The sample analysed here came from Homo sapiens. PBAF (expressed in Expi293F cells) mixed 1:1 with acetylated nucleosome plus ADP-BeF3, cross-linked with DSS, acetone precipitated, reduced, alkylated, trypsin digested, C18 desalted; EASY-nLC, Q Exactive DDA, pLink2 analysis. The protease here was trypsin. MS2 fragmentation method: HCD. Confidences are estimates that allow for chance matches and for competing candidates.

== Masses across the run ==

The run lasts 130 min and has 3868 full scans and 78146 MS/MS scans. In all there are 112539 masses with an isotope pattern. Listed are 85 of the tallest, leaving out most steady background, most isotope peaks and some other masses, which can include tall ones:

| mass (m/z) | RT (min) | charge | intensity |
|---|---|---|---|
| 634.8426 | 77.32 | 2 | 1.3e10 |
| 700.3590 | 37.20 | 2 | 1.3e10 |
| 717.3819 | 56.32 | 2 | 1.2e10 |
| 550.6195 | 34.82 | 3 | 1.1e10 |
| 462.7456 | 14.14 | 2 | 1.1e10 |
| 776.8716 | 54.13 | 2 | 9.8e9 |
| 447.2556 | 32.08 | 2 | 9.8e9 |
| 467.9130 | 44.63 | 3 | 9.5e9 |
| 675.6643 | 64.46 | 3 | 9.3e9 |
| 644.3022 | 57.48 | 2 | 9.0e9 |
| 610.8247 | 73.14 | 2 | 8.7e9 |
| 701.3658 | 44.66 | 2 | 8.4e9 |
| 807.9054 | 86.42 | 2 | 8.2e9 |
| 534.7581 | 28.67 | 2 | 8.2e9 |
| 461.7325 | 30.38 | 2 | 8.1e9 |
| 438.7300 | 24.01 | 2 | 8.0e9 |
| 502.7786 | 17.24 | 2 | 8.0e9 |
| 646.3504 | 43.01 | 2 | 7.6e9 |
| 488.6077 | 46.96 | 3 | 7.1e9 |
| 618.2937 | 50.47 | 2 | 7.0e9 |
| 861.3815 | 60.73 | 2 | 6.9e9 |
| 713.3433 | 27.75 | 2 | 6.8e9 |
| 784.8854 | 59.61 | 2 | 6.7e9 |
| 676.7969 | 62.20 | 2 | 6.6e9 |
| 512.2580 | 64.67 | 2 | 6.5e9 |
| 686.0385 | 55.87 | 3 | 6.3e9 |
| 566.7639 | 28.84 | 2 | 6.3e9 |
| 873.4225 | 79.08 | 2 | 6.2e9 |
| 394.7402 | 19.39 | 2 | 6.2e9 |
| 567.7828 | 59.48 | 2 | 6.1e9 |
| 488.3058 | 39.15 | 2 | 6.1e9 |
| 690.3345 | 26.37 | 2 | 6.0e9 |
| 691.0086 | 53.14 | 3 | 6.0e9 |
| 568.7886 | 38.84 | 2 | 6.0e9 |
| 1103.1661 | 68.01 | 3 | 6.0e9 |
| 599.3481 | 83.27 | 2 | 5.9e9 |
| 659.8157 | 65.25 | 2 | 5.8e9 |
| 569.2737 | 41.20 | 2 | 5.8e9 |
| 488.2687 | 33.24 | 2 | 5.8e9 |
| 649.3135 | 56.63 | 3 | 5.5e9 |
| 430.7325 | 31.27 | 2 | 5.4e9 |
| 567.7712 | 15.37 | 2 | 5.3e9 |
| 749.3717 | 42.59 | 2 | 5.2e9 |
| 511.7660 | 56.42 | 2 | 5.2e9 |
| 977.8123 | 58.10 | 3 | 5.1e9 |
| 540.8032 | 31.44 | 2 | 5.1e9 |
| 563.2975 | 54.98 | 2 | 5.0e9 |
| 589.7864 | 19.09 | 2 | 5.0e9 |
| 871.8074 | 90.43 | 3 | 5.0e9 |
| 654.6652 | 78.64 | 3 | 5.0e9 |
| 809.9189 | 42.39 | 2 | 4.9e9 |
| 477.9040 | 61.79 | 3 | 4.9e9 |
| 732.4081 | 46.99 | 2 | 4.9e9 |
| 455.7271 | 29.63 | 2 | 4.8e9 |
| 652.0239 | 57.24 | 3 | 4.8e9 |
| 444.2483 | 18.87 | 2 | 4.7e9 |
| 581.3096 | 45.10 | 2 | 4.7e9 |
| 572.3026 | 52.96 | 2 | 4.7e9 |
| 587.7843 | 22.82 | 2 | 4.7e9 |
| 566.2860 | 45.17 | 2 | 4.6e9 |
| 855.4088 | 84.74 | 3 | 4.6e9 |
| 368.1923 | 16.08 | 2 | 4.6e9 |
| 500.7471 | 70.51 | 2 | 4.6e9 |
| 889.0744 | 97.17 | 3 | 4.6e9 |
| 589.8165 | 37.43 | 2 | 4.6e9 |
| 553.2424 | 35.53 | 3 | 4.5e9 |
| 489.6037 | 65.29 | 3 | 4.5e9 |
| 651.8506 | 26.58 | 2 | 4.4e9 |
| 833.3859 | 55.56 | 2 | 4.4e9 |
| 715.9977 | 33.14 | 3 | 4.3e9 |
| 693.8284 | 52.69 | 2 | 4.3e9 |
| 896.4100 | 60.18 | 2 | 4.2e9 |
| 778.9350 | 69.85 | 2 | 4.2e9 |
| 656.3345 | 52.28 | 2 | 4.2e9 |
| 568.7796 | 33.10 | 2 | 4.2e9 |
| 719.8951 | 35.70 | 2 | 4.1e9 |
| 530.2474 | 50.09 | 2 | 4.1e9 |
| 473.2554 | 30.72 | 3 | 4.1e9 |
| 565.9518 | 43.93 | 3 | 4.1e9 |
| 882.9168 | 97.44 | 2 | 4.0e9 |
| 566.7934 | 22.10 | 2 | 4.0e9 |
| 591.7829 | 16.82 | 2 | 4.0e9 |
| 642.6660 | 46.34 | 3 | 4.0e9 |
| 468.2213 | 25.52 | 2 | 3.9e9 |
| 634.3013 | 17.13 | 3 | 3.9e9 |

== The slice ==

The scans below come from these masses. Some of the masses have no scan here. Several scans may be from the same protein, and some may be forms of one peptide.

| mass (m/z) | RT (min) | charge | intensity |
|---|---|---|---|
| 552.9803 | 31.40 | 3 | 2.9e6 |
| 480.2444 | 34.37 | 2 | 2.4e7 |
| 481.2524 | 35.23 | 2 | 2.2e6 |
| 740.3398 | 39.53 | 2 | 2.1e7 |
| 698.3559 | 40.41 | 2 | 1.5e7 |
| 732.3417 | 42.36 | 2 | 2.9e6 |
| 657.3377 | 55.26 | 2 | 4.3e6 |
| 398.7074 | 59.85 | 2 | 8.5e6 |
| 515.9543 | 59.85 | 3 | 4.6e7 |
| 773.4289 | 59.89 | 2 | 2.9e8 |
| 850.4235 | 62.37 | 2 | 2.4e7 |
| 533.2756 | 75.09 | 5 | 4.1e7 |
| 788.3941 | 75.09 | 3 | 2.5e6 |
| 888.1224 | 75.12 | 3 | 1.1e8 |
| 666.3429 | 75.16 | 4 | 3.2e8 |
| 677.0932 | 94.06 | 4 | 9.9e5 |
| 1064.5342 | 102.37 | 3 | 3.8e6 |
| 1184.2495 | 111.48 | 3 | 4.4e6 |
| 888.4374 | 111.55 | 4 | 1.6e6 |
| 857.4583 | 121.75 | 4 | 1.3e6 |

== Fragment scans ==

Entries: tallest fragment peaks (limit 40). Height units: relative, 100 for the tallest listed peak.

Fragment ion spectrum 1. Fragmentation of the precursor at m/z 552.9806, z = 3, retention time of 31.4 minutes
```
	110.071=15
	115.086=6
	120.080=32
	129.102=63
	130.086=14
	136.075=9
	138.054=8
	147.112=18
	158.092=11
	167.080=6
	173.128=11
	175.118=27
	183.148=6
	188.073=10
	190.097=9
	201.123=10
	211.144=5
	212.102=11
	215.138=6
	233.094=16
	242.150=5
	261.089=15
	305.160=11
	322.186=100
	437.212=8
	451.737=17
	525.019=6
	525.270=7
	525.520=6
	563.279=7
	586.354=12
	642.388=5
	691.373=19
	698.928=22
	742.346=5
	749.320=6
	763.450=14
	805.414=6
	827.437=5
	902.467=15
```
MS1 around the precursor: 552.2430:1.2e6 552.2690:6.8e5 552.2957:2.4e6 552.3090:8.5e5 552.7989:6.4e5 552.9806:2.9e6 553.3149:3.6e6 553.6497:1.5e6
Interpretation: MEIQEAIKKPLTQK (probable, 90%)
What each peak is: 129.10: y1-H2O, 130.09: y1-NH3, 147.11: y1, 233.09: a2, 261.09: b2, 586.35: y5, 642.39: y11++, 698.93: y12++, 763.45: y13++

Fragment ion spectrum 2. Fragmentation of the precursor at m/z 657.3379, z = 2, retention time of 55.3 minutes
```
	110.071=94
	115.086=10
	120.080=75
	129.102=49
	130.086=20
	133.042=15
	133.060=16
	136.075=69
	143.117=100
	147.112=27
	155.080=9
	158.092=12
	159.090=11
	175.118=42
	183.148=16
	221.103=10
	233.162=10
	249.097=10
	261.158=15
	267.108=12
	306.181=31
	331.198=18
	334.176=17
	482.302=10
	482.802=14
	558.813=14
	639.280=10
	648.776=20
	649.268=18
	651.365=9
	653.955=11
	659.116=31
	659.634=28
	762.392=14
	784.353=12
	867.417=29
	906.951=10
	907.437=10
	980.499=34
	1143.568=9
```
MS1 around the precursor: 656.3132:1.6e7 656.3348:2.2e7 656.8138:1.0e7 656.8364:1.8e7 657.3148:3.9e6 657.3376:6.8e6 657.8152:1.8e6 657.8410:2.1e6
Interpretation: (cam)-IYISNTFSPSK (probable, 85%)
What each peak is: 120.08: Imm-F, 129.10: y1-H2O, 130.09: y1-NH3, 136.08: Imm-Y, 143.12: a1, 147.11: y1, 306.18: a2, 331.20: y3, 334.18: b2, 867.42: y8, 980.50: y9, 1143.57: y10

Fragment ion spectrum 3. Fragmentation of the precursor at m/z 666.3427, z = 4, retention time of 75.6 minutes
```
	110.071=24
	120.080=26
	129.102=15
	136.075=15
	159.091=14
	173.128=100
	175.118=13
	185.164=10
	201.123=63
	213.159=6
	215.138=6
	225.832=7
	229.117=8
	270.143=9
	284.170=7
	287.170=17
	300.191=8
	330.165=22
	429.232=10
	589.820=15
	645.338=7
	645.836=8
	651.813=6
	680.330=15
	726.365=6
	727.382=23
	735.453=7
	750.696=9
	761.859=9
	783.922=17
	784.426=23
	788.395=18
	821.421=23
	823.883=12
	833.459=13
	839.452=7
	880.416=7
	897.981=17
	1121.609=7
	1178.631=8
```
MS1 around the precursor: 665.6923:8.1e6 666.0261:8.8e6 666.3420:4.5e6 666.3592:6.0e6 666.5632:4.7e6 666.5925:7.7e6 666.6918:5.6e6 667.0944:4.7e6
Interpretation: SLVIELDKELYGPDNHLVEWHR (probable, 90%)
What each peak is: 110.07: Imm-H, 136.08: Imm-Y, 159.09: Imm-W, 173.13: a2, 175.12: y1, 185.16: internal LV-CO, 201.12: b2, 213.16: internal LV, 229.12: internal LD, 300.19: b3, 651.81: y10++, 680.33: y11++, 726.37: y5, 750.70: y18+++, 761.86: y12++, 788.40: y19+++, 821.42: y20+++, 839.45: y6

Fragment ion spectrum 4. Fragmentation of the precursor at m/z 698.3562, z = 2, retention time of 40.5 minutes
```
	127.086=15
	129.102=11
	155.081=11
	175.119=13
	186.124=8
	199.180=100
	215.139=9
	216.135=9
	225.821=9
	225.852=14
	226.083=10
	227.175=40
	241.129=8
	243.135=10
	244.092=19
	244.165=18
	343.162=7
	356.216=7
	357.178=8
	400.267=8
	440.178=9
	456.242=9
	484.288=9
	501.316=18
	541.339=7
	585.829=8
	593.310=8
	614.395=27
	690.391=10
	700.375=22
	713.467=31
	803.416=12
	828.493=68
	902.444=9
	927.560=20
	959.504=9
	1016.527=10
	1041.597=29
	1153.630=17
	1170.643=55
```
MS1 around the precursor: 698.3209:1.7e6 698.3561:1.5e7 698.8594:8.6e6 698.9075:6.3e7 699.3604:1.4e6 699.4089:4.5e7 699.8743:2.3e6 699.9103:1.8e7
Interpretation: GPGPAGGVGGPGAAAFR (favoured, 80%)
What each peak is: 127.09: a2, 155.08: b2, 175.12: y1, 593.31: b8, 803.42: y9, 959.50: y11, 1016.53: y12

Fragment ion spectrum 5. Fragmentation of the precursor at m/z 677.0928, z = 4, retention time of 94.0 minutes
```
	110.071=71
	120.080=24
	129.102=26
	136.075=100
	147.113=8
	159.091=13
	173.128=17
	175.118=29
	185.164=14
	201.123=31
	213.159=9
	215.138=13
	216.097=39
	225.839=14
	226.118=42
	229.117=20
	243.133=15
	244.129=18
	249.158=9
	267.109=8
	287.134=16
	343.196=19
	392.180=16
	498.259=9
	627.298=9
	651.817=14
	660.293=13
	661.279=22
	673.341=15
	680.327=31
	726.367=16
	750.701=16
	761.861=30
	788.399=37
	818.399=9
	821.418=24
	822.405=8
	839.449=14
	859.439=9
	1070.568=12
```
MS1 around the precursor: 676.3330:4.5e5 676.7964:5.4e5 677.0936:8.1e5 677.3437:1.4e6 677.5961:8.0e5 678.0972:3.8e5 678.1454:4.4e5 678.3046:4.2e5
Against scan 3, the neutral mass is about 43.00 Da heavier. Shared peaks include that scan's y5, y6, y10++, y11++, y12++, y18+++, y19+++ and y20+++. Shifted by that mass: that scan's b2 to 244.13, b3 to 343.20.
Interpretation: (carb)-SLVIELDKELYGPDNHLVEWHR (probable, 85%)
What each peak is: 110.07: Imm-H, 136.08: Imm-Y, 159.09: Imm-W, 175.12: y1, 185.16: internal LV-CO, 201.12: internal LD-CO, 213.16: internal LV, 215.14: internal IE-CO, 226.12: b2-H2O, 229.12: internal LD, 243.13: internal IE, 244.13: b2, 343.20: b3, 498.26: y3, 627.30: y4, 651.82: y10++, 680.33: y11++, 726.37: y5, 750.70: y18+++, 761.86: y12++, 788.40: y19+++, 818.40: y13++, 821.42: y20+++, 839.45: y6, 1070.57: b9

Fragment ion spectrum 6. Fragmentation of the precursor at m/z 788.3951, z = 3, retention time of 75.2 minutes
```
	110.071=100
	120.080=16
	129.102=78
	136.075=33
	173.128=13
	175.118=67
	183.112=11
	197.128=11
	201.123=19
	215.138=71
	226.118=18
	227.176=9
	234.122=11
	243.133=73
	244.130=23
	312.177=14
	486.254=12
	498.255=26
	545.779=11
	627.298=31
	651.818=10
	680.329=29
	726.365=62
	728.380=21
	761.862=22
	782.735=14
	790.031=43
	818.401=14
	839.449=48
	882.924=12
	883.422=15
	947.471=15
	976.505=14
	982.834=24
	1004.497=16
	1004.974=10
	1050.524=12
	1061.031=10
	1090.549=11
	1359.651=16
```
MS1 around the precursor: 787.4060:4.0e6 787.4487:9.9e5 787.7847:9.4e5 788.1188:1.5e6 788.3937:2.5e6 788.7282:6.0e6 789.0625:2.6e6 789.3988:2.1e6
Compared with scan 3, this peptide measures about 299.18 Da lighter. The peaks in common include that scan's y1, y5, y6, y10++, y11++ and y12++.
Interpretation: IELDKELYGPDNHLVEWHR (secure, 99%)
What each peak is: 110.07: Imm-H, 136.08: Imm-Y, 175.12: y1, 215.14: a2, 243.13: b2, 244.13: internal DK, 312.18: y2, 486.25: internal ELDK, 498.26: y3, 545.78: y8++, 627.30: y4, 651.82: y10++, 680.33: y11++, 726.37: y5, 728.38: b6, 761.86: y12++, 818.40: y13++, 839.45: y6, 882.92: y14++, 883.42: y14++ M+1, 976.51: y7, 1061.03: y17++, 1090.55: y8, 1359.65: y11

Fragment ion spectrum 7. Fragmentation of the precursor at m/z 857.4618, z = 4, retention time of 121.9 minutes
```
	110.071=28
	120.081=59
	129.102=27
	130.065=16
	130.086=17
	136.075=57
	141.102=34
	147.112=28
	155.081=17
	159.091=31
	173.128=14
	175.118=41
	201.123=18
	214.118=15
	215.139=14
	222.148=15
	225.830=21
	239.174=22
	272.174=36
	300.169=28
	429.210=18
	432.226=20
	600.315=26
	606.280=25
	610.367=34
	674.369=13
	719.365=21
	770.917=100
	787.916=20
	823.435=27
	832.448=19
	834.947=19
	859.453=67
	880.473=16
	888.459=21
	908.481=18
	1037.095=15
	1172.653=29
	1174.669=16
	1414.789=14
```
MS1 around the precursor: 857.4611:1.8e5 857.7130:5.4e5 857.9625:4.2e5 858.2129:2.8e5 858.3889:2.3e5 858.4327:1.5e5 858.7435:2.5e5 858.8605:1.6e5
Interpretation: GAGGFPLPPLSPGGGAVAAALGAPPPPAGPGM(ox)LPGPALR (uncertain, 60%)
What each peak is: 120.08: Imm-F, 175.12: y1, 214.12: internal AAA, 600.32: b7, 610.37: y6, 770.92: y16++, 834.95: y18++

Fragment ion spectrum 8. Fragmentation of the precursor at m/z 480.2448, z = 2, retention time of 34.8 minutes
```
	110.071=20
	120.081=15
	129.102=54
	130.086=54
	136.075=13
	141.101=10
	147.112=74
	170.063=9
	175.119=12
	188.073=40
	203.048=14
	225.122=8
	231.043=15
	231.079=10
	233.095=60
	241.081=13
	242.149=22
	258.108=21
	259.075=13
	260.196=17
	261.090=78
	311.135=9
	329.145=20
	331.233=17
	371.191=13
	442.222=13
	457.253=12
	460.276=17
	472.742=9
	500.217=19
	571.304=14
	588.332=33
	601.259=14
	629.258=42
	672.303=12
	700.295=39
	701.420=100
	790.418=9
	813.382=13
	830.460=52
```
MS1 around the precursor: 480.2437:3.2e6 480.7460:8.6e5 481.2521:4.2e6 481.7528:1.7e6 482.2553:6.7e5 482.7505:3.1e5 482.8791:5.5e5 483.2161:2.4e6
Interpretation: M(ox)E(-h2o)IQEAIK (probable, 90%)
What each peak is: 129.10: y1-H2O, 130.09: y1-NH3, 147.11: y1, 225.12: internal E(-h2o)I, 231.08: a2, 242.15: internal IQ, 258.11: internal QE, 259.08: b2, 260.20: y2, 311.14: internal QEA-H2O, 329.15: internal QEA, 331.23: y3, 371.19: internal IQE, 460.28: y4, 500.22: b4, 571.30: y5-NH3, 588.33: y5, 629.26: b5, 672.30: a6, 700.30: b6, 701.42: y6, 813.38: b7

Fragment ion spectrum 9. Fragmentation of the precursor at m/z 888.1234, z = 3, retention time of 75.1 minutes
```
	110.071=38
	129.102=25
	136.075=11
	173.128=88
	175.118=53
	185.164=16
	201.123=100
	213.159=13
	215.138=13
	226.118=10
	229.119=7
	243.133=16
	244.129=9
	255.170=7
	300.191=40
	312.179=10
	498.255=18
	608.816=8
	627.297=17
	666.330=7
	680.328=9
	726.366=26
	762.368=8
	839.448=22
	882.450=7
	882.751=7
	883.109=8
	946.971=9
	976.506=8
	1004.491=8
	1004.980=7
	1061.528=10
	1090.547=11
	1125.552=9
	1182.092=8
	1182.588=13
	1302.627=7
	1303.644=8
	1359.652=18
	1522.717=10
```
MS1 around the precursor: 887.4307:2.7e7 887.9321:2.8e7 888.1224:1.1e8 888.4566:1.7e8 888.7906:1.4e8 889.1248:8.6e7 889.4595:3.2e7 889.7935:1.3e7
The same neutral mass as scan 3, at another charge. Recurring here: scan 3's b2, b3, y1, y5, y6 and y11++.
Interpretation: SLVIELDKELYGPDNHLVEWHR (secure, 99%)
What each peak is: 110.07: Imm-H, 136.08: Imm-Y, 173.13: a2, 175.12: y1, 185.16: internal LV-CO, 201.12: b2, 213.16: internal LV, 215.14: internal IE-CO, 229.12: internal LD, 243.13: internal IE, 244.13: internal DK, 300.19: b3, 312.18: y2, 498.26: y3, 627.30: y4, 680.33: y11++, 726.37: y5, 839.45: y6, 882.45: prec-NH3+++, 946.97: y15++, 976.51: y7, 1004.49: y16++, 1090.55: y8, 1125.55: y18++, 1182.09: y19++, 1182.59: y19++ M+1, 1302.63: y10, 1359.65: y11, 1522.72: y12

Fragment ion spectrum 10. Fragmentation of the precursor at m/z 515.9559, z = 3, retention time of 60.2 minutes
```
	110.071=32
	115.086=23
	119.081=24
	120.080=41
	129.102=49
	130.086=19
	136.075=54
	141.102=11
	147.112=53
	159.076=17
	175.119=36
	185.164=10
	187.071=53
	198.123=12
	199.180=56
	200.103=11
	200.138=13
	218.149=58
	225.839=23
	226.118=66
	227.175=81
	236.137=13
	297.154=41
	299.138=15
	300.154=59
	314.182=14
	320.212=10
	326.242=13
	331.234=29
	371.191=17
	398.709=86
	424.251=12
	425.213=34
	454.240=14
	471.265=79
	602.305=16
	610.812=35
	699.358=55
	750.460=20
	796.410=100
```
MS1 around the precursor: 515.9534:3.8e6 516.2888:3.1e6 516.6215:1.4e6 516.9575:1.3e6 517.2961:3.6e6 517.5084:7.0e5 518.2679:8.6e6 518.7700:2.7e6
Interpretation: LLVPQAQPPMPAQR (secure, 99%)
What each peak is: 175.12: y1, 198.12: internal PQ-CO, 199.18: a2, 200.10: internal QA, 226.12: internal PQ, 227.18: b2, 236.14: y4++, 297.15: internal PQA, 326.24: b3, 398.71: y7++, 425.21: internal PQAQ, 454.24: y4-NH3, 471.27: y4, 602.31: y5, 610.81: y11++, 699.36: y6, 796.41: y7

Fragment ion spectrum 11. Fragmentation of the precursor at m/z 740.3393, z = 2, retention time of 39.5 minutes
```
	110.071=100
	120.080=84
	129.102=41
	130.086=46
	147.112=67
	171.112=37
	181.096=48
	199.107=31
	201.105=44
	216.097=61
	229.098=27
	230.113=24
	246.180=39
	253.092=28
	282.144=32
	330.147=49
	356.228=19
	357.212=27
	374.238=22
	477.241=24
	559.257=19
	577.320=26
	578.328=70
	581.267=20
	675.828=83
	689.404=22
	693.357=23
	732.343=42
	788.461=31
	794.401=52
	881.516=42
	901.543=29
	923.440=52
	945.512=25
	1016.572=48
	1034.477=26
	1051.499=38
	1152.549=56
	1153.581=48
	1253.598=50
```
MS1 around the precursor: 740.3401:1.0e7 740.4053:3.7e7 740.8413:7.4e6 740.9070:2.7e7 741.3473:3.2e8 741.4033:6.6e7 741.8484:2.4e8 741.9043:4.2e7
Interpretation: M(ox)PT(-h2o)TQETDGFQVK (outside chance, 35%)
What each peak is: 120.08: Imm-F, 129.10: y1-H2O, 130.09: y1-NH3, 147.11: y1, 181.10: b2-CH4SO, 246.18: y2, 282.14: internal PT(-h2o)T, 356.23: y3-H2O, 357.21: y3-NH3, 374.24: y3, 578.33: y5, 693.36: y6, 794.40: y7, 923.44: y8, 1034.48: y9-NH3, 1051.50: y9, 1152.55: y10

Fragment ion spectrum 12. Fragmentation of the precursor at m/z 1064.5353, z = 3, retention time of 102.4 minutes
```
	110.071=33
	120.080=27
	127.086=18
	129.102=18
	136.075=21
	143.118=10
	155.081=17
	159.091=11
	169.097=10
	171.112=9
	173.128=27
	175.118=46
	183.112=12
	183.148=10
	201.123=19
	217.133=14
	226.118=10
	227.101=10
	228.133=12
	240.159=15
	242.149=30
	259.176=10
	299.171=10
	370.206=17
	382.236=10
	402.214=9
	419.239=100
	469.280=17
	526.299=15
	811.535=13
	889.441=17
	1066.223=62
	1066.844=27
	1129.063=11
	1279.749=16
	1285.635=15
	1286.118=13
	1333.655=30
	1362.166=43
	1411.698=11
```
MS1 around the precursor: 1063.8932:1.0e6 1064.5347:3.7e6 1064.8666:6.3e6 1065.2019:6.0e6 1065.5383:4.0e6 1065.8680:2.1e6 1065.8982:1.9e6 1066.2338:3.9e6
Interpretation: AGLQVGPPAGSPFGAAAPLRPGMPPTMMDPFR (uncertain, 60%)
What each peak is: 120.08: Imm-F, 127.09: internal GP-CO, 143.12: internal GL-CO, 155.08: internal GP, 169.10: internal PA, 171.11: internal GL, 175.12: y1, 226.12: internal PAG, 228.13: internal QV, 242.15: b3, 299.17: internal GLQ, 370.21: b4, 402.21: y3-NH3, 419.24: y3, 469.28: b5, 526.30: b6, 1129.06: y21++, 1333.66: y26++, 1362.17: y27++, 1411.70: y28++

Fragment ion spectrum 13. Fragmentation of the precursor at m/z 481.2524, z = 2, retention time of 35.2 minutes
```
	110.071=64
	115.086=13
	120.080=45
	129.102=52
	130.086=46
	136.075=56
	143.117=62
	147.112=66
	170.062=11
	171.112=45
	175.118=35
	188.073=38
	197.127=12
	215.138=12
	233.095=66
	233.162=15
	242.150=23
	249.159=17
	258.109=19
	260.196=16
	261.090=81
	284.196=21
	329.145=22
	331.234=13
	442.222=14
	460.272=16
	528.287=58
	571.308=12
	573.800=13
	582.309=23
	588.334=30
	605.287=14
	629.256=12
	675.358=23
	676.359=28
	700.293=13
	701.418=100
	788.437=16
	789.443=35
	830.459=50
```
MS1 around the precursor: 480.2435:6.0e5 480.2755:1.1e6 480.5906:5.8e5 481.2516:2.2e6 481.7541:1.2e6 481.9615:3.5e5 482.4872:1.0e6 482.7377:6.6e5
Relative to scan 8, the neutral mass is about 2.02 Da heavier. Recurring here: scan 8's y1, y2, y3, y4, y5 and y6. Moved by the same mass: scan 8's b2 to 261.09.
Interpretation: MEIQEAIK (secure, 99%)
What each peak is: 129.10: y1-H2O, 130.09: y1-NH3, 147.11: y1, 233.10: a2, 260.20: y2, 261.09: b2, 329.15: internal QEA, 331.23: y3, 460.27: y4, 571.31: y5-NH3, 588.33: y5, 701.42: y6, 830.46: y7

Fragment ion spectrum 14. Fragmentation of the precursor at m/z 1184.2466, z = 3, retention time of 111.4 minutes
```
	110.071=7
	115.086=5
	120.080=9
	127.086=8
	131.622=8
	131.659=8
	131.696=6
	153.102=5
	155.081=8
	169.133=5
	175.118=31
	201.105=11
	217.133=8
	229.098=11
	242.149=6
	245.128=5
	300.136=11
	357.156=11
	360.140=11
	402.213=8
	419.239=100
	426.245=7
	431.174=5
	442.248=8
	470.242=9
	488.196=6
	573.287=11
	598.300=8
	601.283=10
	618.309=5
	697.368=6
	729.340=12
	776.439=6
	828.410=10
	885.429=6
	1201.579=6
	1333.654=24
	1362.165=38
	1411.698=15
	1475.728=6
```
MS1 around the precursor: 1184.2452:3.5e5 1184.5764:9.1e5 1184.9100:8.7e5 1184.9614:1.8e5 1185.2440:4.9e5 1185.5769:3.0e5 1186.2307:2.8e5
Interpretation: MPMAGLQVGPPAGSPFGAAAPLRPGMPPTMMDPFR (probable, 90%)
What each peak is: 120.08: Imm-F, 127.09: internal GP-CO, 155.08: internal GP, 175.12: y1, 201.11: a2, 217.13: internal PF-CO, 229.10: b2, 242.15: internal LQ, 245.13: internal PF, 300.14: internal PMA, 357.16: internal PMAG, 360.14: b3, 402.21: y3-NH3, 419.24: y3, 431.17: b4, 470.24: internal PMAGL, 488.20: b5, 573.29: a6, 598.30: internal PMAGLQ, 601.28: b6, 729.34: b7, 828.41: b8, 885.43: b9, 1333.65: y26++, 1362.17: y27++, 1411.70: y28++, 1475.73: y29++

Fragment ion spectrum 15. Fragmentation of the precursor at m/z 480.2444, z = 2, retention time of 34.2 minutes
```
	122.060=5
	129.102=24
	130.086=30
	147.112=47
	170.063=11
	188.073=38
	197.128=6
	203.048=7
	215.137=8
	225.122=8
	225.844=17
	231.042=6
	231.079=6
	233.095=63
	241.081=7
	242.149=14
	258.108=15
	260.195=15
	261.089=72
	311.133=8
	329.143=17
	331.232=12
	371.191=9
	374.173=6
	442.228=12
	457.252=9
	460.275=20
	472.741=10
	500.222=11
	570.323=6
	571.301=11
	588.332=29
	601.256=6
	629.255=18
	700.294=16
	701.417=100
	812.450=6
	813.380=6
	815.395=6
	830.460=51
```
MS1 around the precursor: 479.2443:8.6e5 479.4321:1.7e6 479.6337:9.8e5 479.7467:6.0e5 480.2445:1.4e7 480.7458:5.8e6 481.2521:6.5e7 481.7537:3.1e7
Same precursor as scan 8. Shared peaks include that scan's b6, b7, y1, y2, y3, y4, y5 and y6.
Interpretation: M(ox)E(-h2o)IQEAIK (probable, 90%)
What each peak is: 129.10: y1-H2O, 130.09: y1-NH3, 147.11: y1, 197.13: internal E(-h2o)I-CO, 225.12: internal E(-h2o)I, 231.08: a2, 242.15: internal IQ, 258.11: internal QE, 260.20: y2, 311.13: internal QEA-H2O, 329.14: internal QEA, 331.23: y3, 371.19: internal IQE, 442.23: internal IQEA, 460.28: y4, 570.32: y5-H2O, 571.30: y5-NH3, 588.33: y5, 629.26: b5, 700.29: b6, 701.42: y6, 812.45: y7, 813.38: b7

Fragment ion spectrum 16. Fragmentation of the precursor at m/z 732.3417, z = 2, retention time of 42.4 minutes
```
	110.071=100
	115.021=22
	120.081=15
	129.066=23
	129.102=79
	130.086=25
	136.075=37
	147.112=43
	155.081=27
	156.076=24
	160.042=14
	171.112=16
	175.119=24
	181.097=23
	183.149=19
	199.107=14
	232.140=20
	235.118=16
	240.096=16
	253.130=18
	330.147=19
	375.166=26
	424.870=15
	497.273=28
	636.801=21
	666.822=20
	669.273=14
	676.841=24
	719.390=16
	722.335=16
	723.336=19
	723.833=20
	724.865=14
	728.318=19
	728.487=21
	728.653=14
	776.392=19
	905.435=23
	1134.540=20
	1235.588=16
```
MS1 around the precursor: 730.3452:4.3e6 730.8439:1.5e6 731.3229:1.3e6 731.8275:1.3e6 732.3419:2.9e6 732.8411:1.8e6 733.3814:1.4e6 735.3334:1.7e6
Interpretation: MPTTQETD(-h2o)GFQVK (uncertain, 45%); alternatively MPTTQET(-h2o)DGFQVK (uncertain, 40%)
What each peak is for the leading candidate: 120.08: Imm-F, 129.10: y1-H2O, 130.09: y1-NH3, 147.11: y1, 330.15: b3, 666.82: y12++, 723.34: prec-H2O++, 723.83: prec-NH3++, 776.39: y7, 905.44: y8, 1134.54: y10, 1235.59: y11

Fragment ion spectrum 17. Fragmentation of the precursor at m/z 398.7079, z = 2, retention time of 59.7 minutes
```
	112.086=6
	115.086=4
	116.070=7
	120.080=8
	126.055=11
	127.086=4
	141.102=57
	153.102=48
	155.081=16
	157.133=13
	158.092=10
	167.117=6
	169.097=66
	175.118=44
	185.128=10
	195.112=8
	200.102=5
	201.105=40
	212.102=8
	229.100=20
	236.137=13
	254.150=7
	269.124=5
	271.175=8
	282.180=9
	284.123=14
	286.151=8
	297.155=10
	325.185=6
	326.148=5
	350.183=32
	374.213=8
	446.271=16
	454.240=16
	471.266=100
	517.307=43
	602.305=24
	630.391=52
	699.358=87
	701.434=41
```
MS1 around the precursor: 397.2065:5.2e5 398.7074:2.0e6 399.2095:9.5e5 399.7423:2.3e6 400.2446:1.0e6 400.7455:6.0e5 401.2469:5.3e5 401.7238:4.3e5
Against scan 10, the neutral mass is about 749.44 Da lighter. The two peak together, so the shorter may have broken off the longer in the ion source. The peaks in common include that scan's y1, y4, y4++, y5 and y6.
Interpretation: PPMPAQR (secure, 99%)
What each peak is: 112.09: Imm-R-NH3, 141.10: internal PA-CO, 158.09: y1-NH3, 167.12: a2, 169.10: internal PA, 175.12: y1, 195.11: b2, 200.10: internal AQ, 201.11: internal PM-CO, 229.10: internal PM, 236.14: y4++, 286.15: y2-NH3, 297.16: internal PAQ, 326.15: b3, 350.18: y6++, 374.21: y3, 454.24: y4-NH3, 471.27: y4, 602.31: y5, 699.36: y6

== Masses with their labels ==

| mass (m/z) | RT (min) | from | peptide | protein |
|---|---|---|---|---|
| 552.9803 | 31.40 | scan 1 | MEIQEAIKKPLTQK | SMARCD2 |
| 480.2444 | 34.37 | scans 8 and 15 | M(ox)E(-h2o)IQEAIK | SMARCD2 |
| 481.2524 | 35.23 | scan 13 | MEIQEAIK | SMARCD2 |
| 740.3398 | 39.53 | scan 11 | M(ox)PT(-h2o)TQETDGFQVK (only a guess) | SMARCD2, if the peptide is right |
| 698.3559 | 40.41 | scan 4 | GPGPAGGVGGPGAAAFR (uncertain) | SMARCD2, if the peptide is right |
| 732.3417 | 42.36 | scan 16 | MPTTQETD(-h2o)GFQVK (site uncertain) | SMARCD2 |
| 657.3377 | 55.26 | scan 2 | (cam)-IYISNTFSPSK | SMARCD2 |
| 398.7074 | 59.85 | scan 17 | PPMPAQR | SMARCD2 |
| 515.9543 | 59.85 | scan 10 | LLVPQAQPPMPAQR | SMARCD2 |
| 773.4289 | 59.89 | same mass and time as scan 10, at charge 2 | LLVPQAQPPMPAQR | SMARCD2 |
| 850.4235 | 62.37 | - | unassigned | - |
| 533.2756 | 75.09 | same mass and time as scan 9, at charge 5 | SLVIELDKELYGPDNHLVEWHR | SMARCD2 |
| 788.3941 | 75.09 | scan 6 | IELDKELYGPDNHLVEWHR | SMARCD2 |
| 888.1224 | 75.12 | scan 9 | SLVIELDKELYGPDNHLVEWHR | SMARCD2 |
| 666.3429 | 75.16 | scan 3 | SLVIELDKELYGPDNHLVEWHR | SMARCD2 |
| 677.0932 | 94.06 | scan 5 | (carb)-SLVIELDKELYGPDNHLVEWHR | SMARCD2 |
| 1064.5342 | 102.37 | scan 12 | AGLQVGPPAGSPFGAAAPLRPGMPPTMMDPFR (uncertain) | SMARCD2, if the peptide is right |
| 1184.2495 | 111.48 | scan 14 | MPMAGLQVGPPAGSPFGAAAPLRPGMPPTMMDPFR | SMARCD2 |
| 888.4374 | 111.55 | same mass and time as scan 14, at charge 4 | MPMAGLQVGPPAGSPFGAAAPLRPGMPPTMMDPFR | SMARCD2 |
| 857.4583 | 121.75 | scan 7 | GAGGFPLPPLSPGGGAVAAALGAPPPPAGPGM(ox)LPGPALR (uncertain) | SMARCD2, if the peptide is right |

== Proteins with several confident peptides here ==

- Scans 1, 2, 3, 5, 6, 8, 9, 10, 13, 14, 15, 16 and 17: 9 peptides of SWI/SNF-related matrix-associated actin-dependent regulator of chromatin subfamily D member 2 (SMARCD2, Q92925). These scans cover residues 82-116, 119-132, 178-191, 196-206 and 255-289 of its 531 residues. Scans 4, 7, 11 and 12 may belong here too.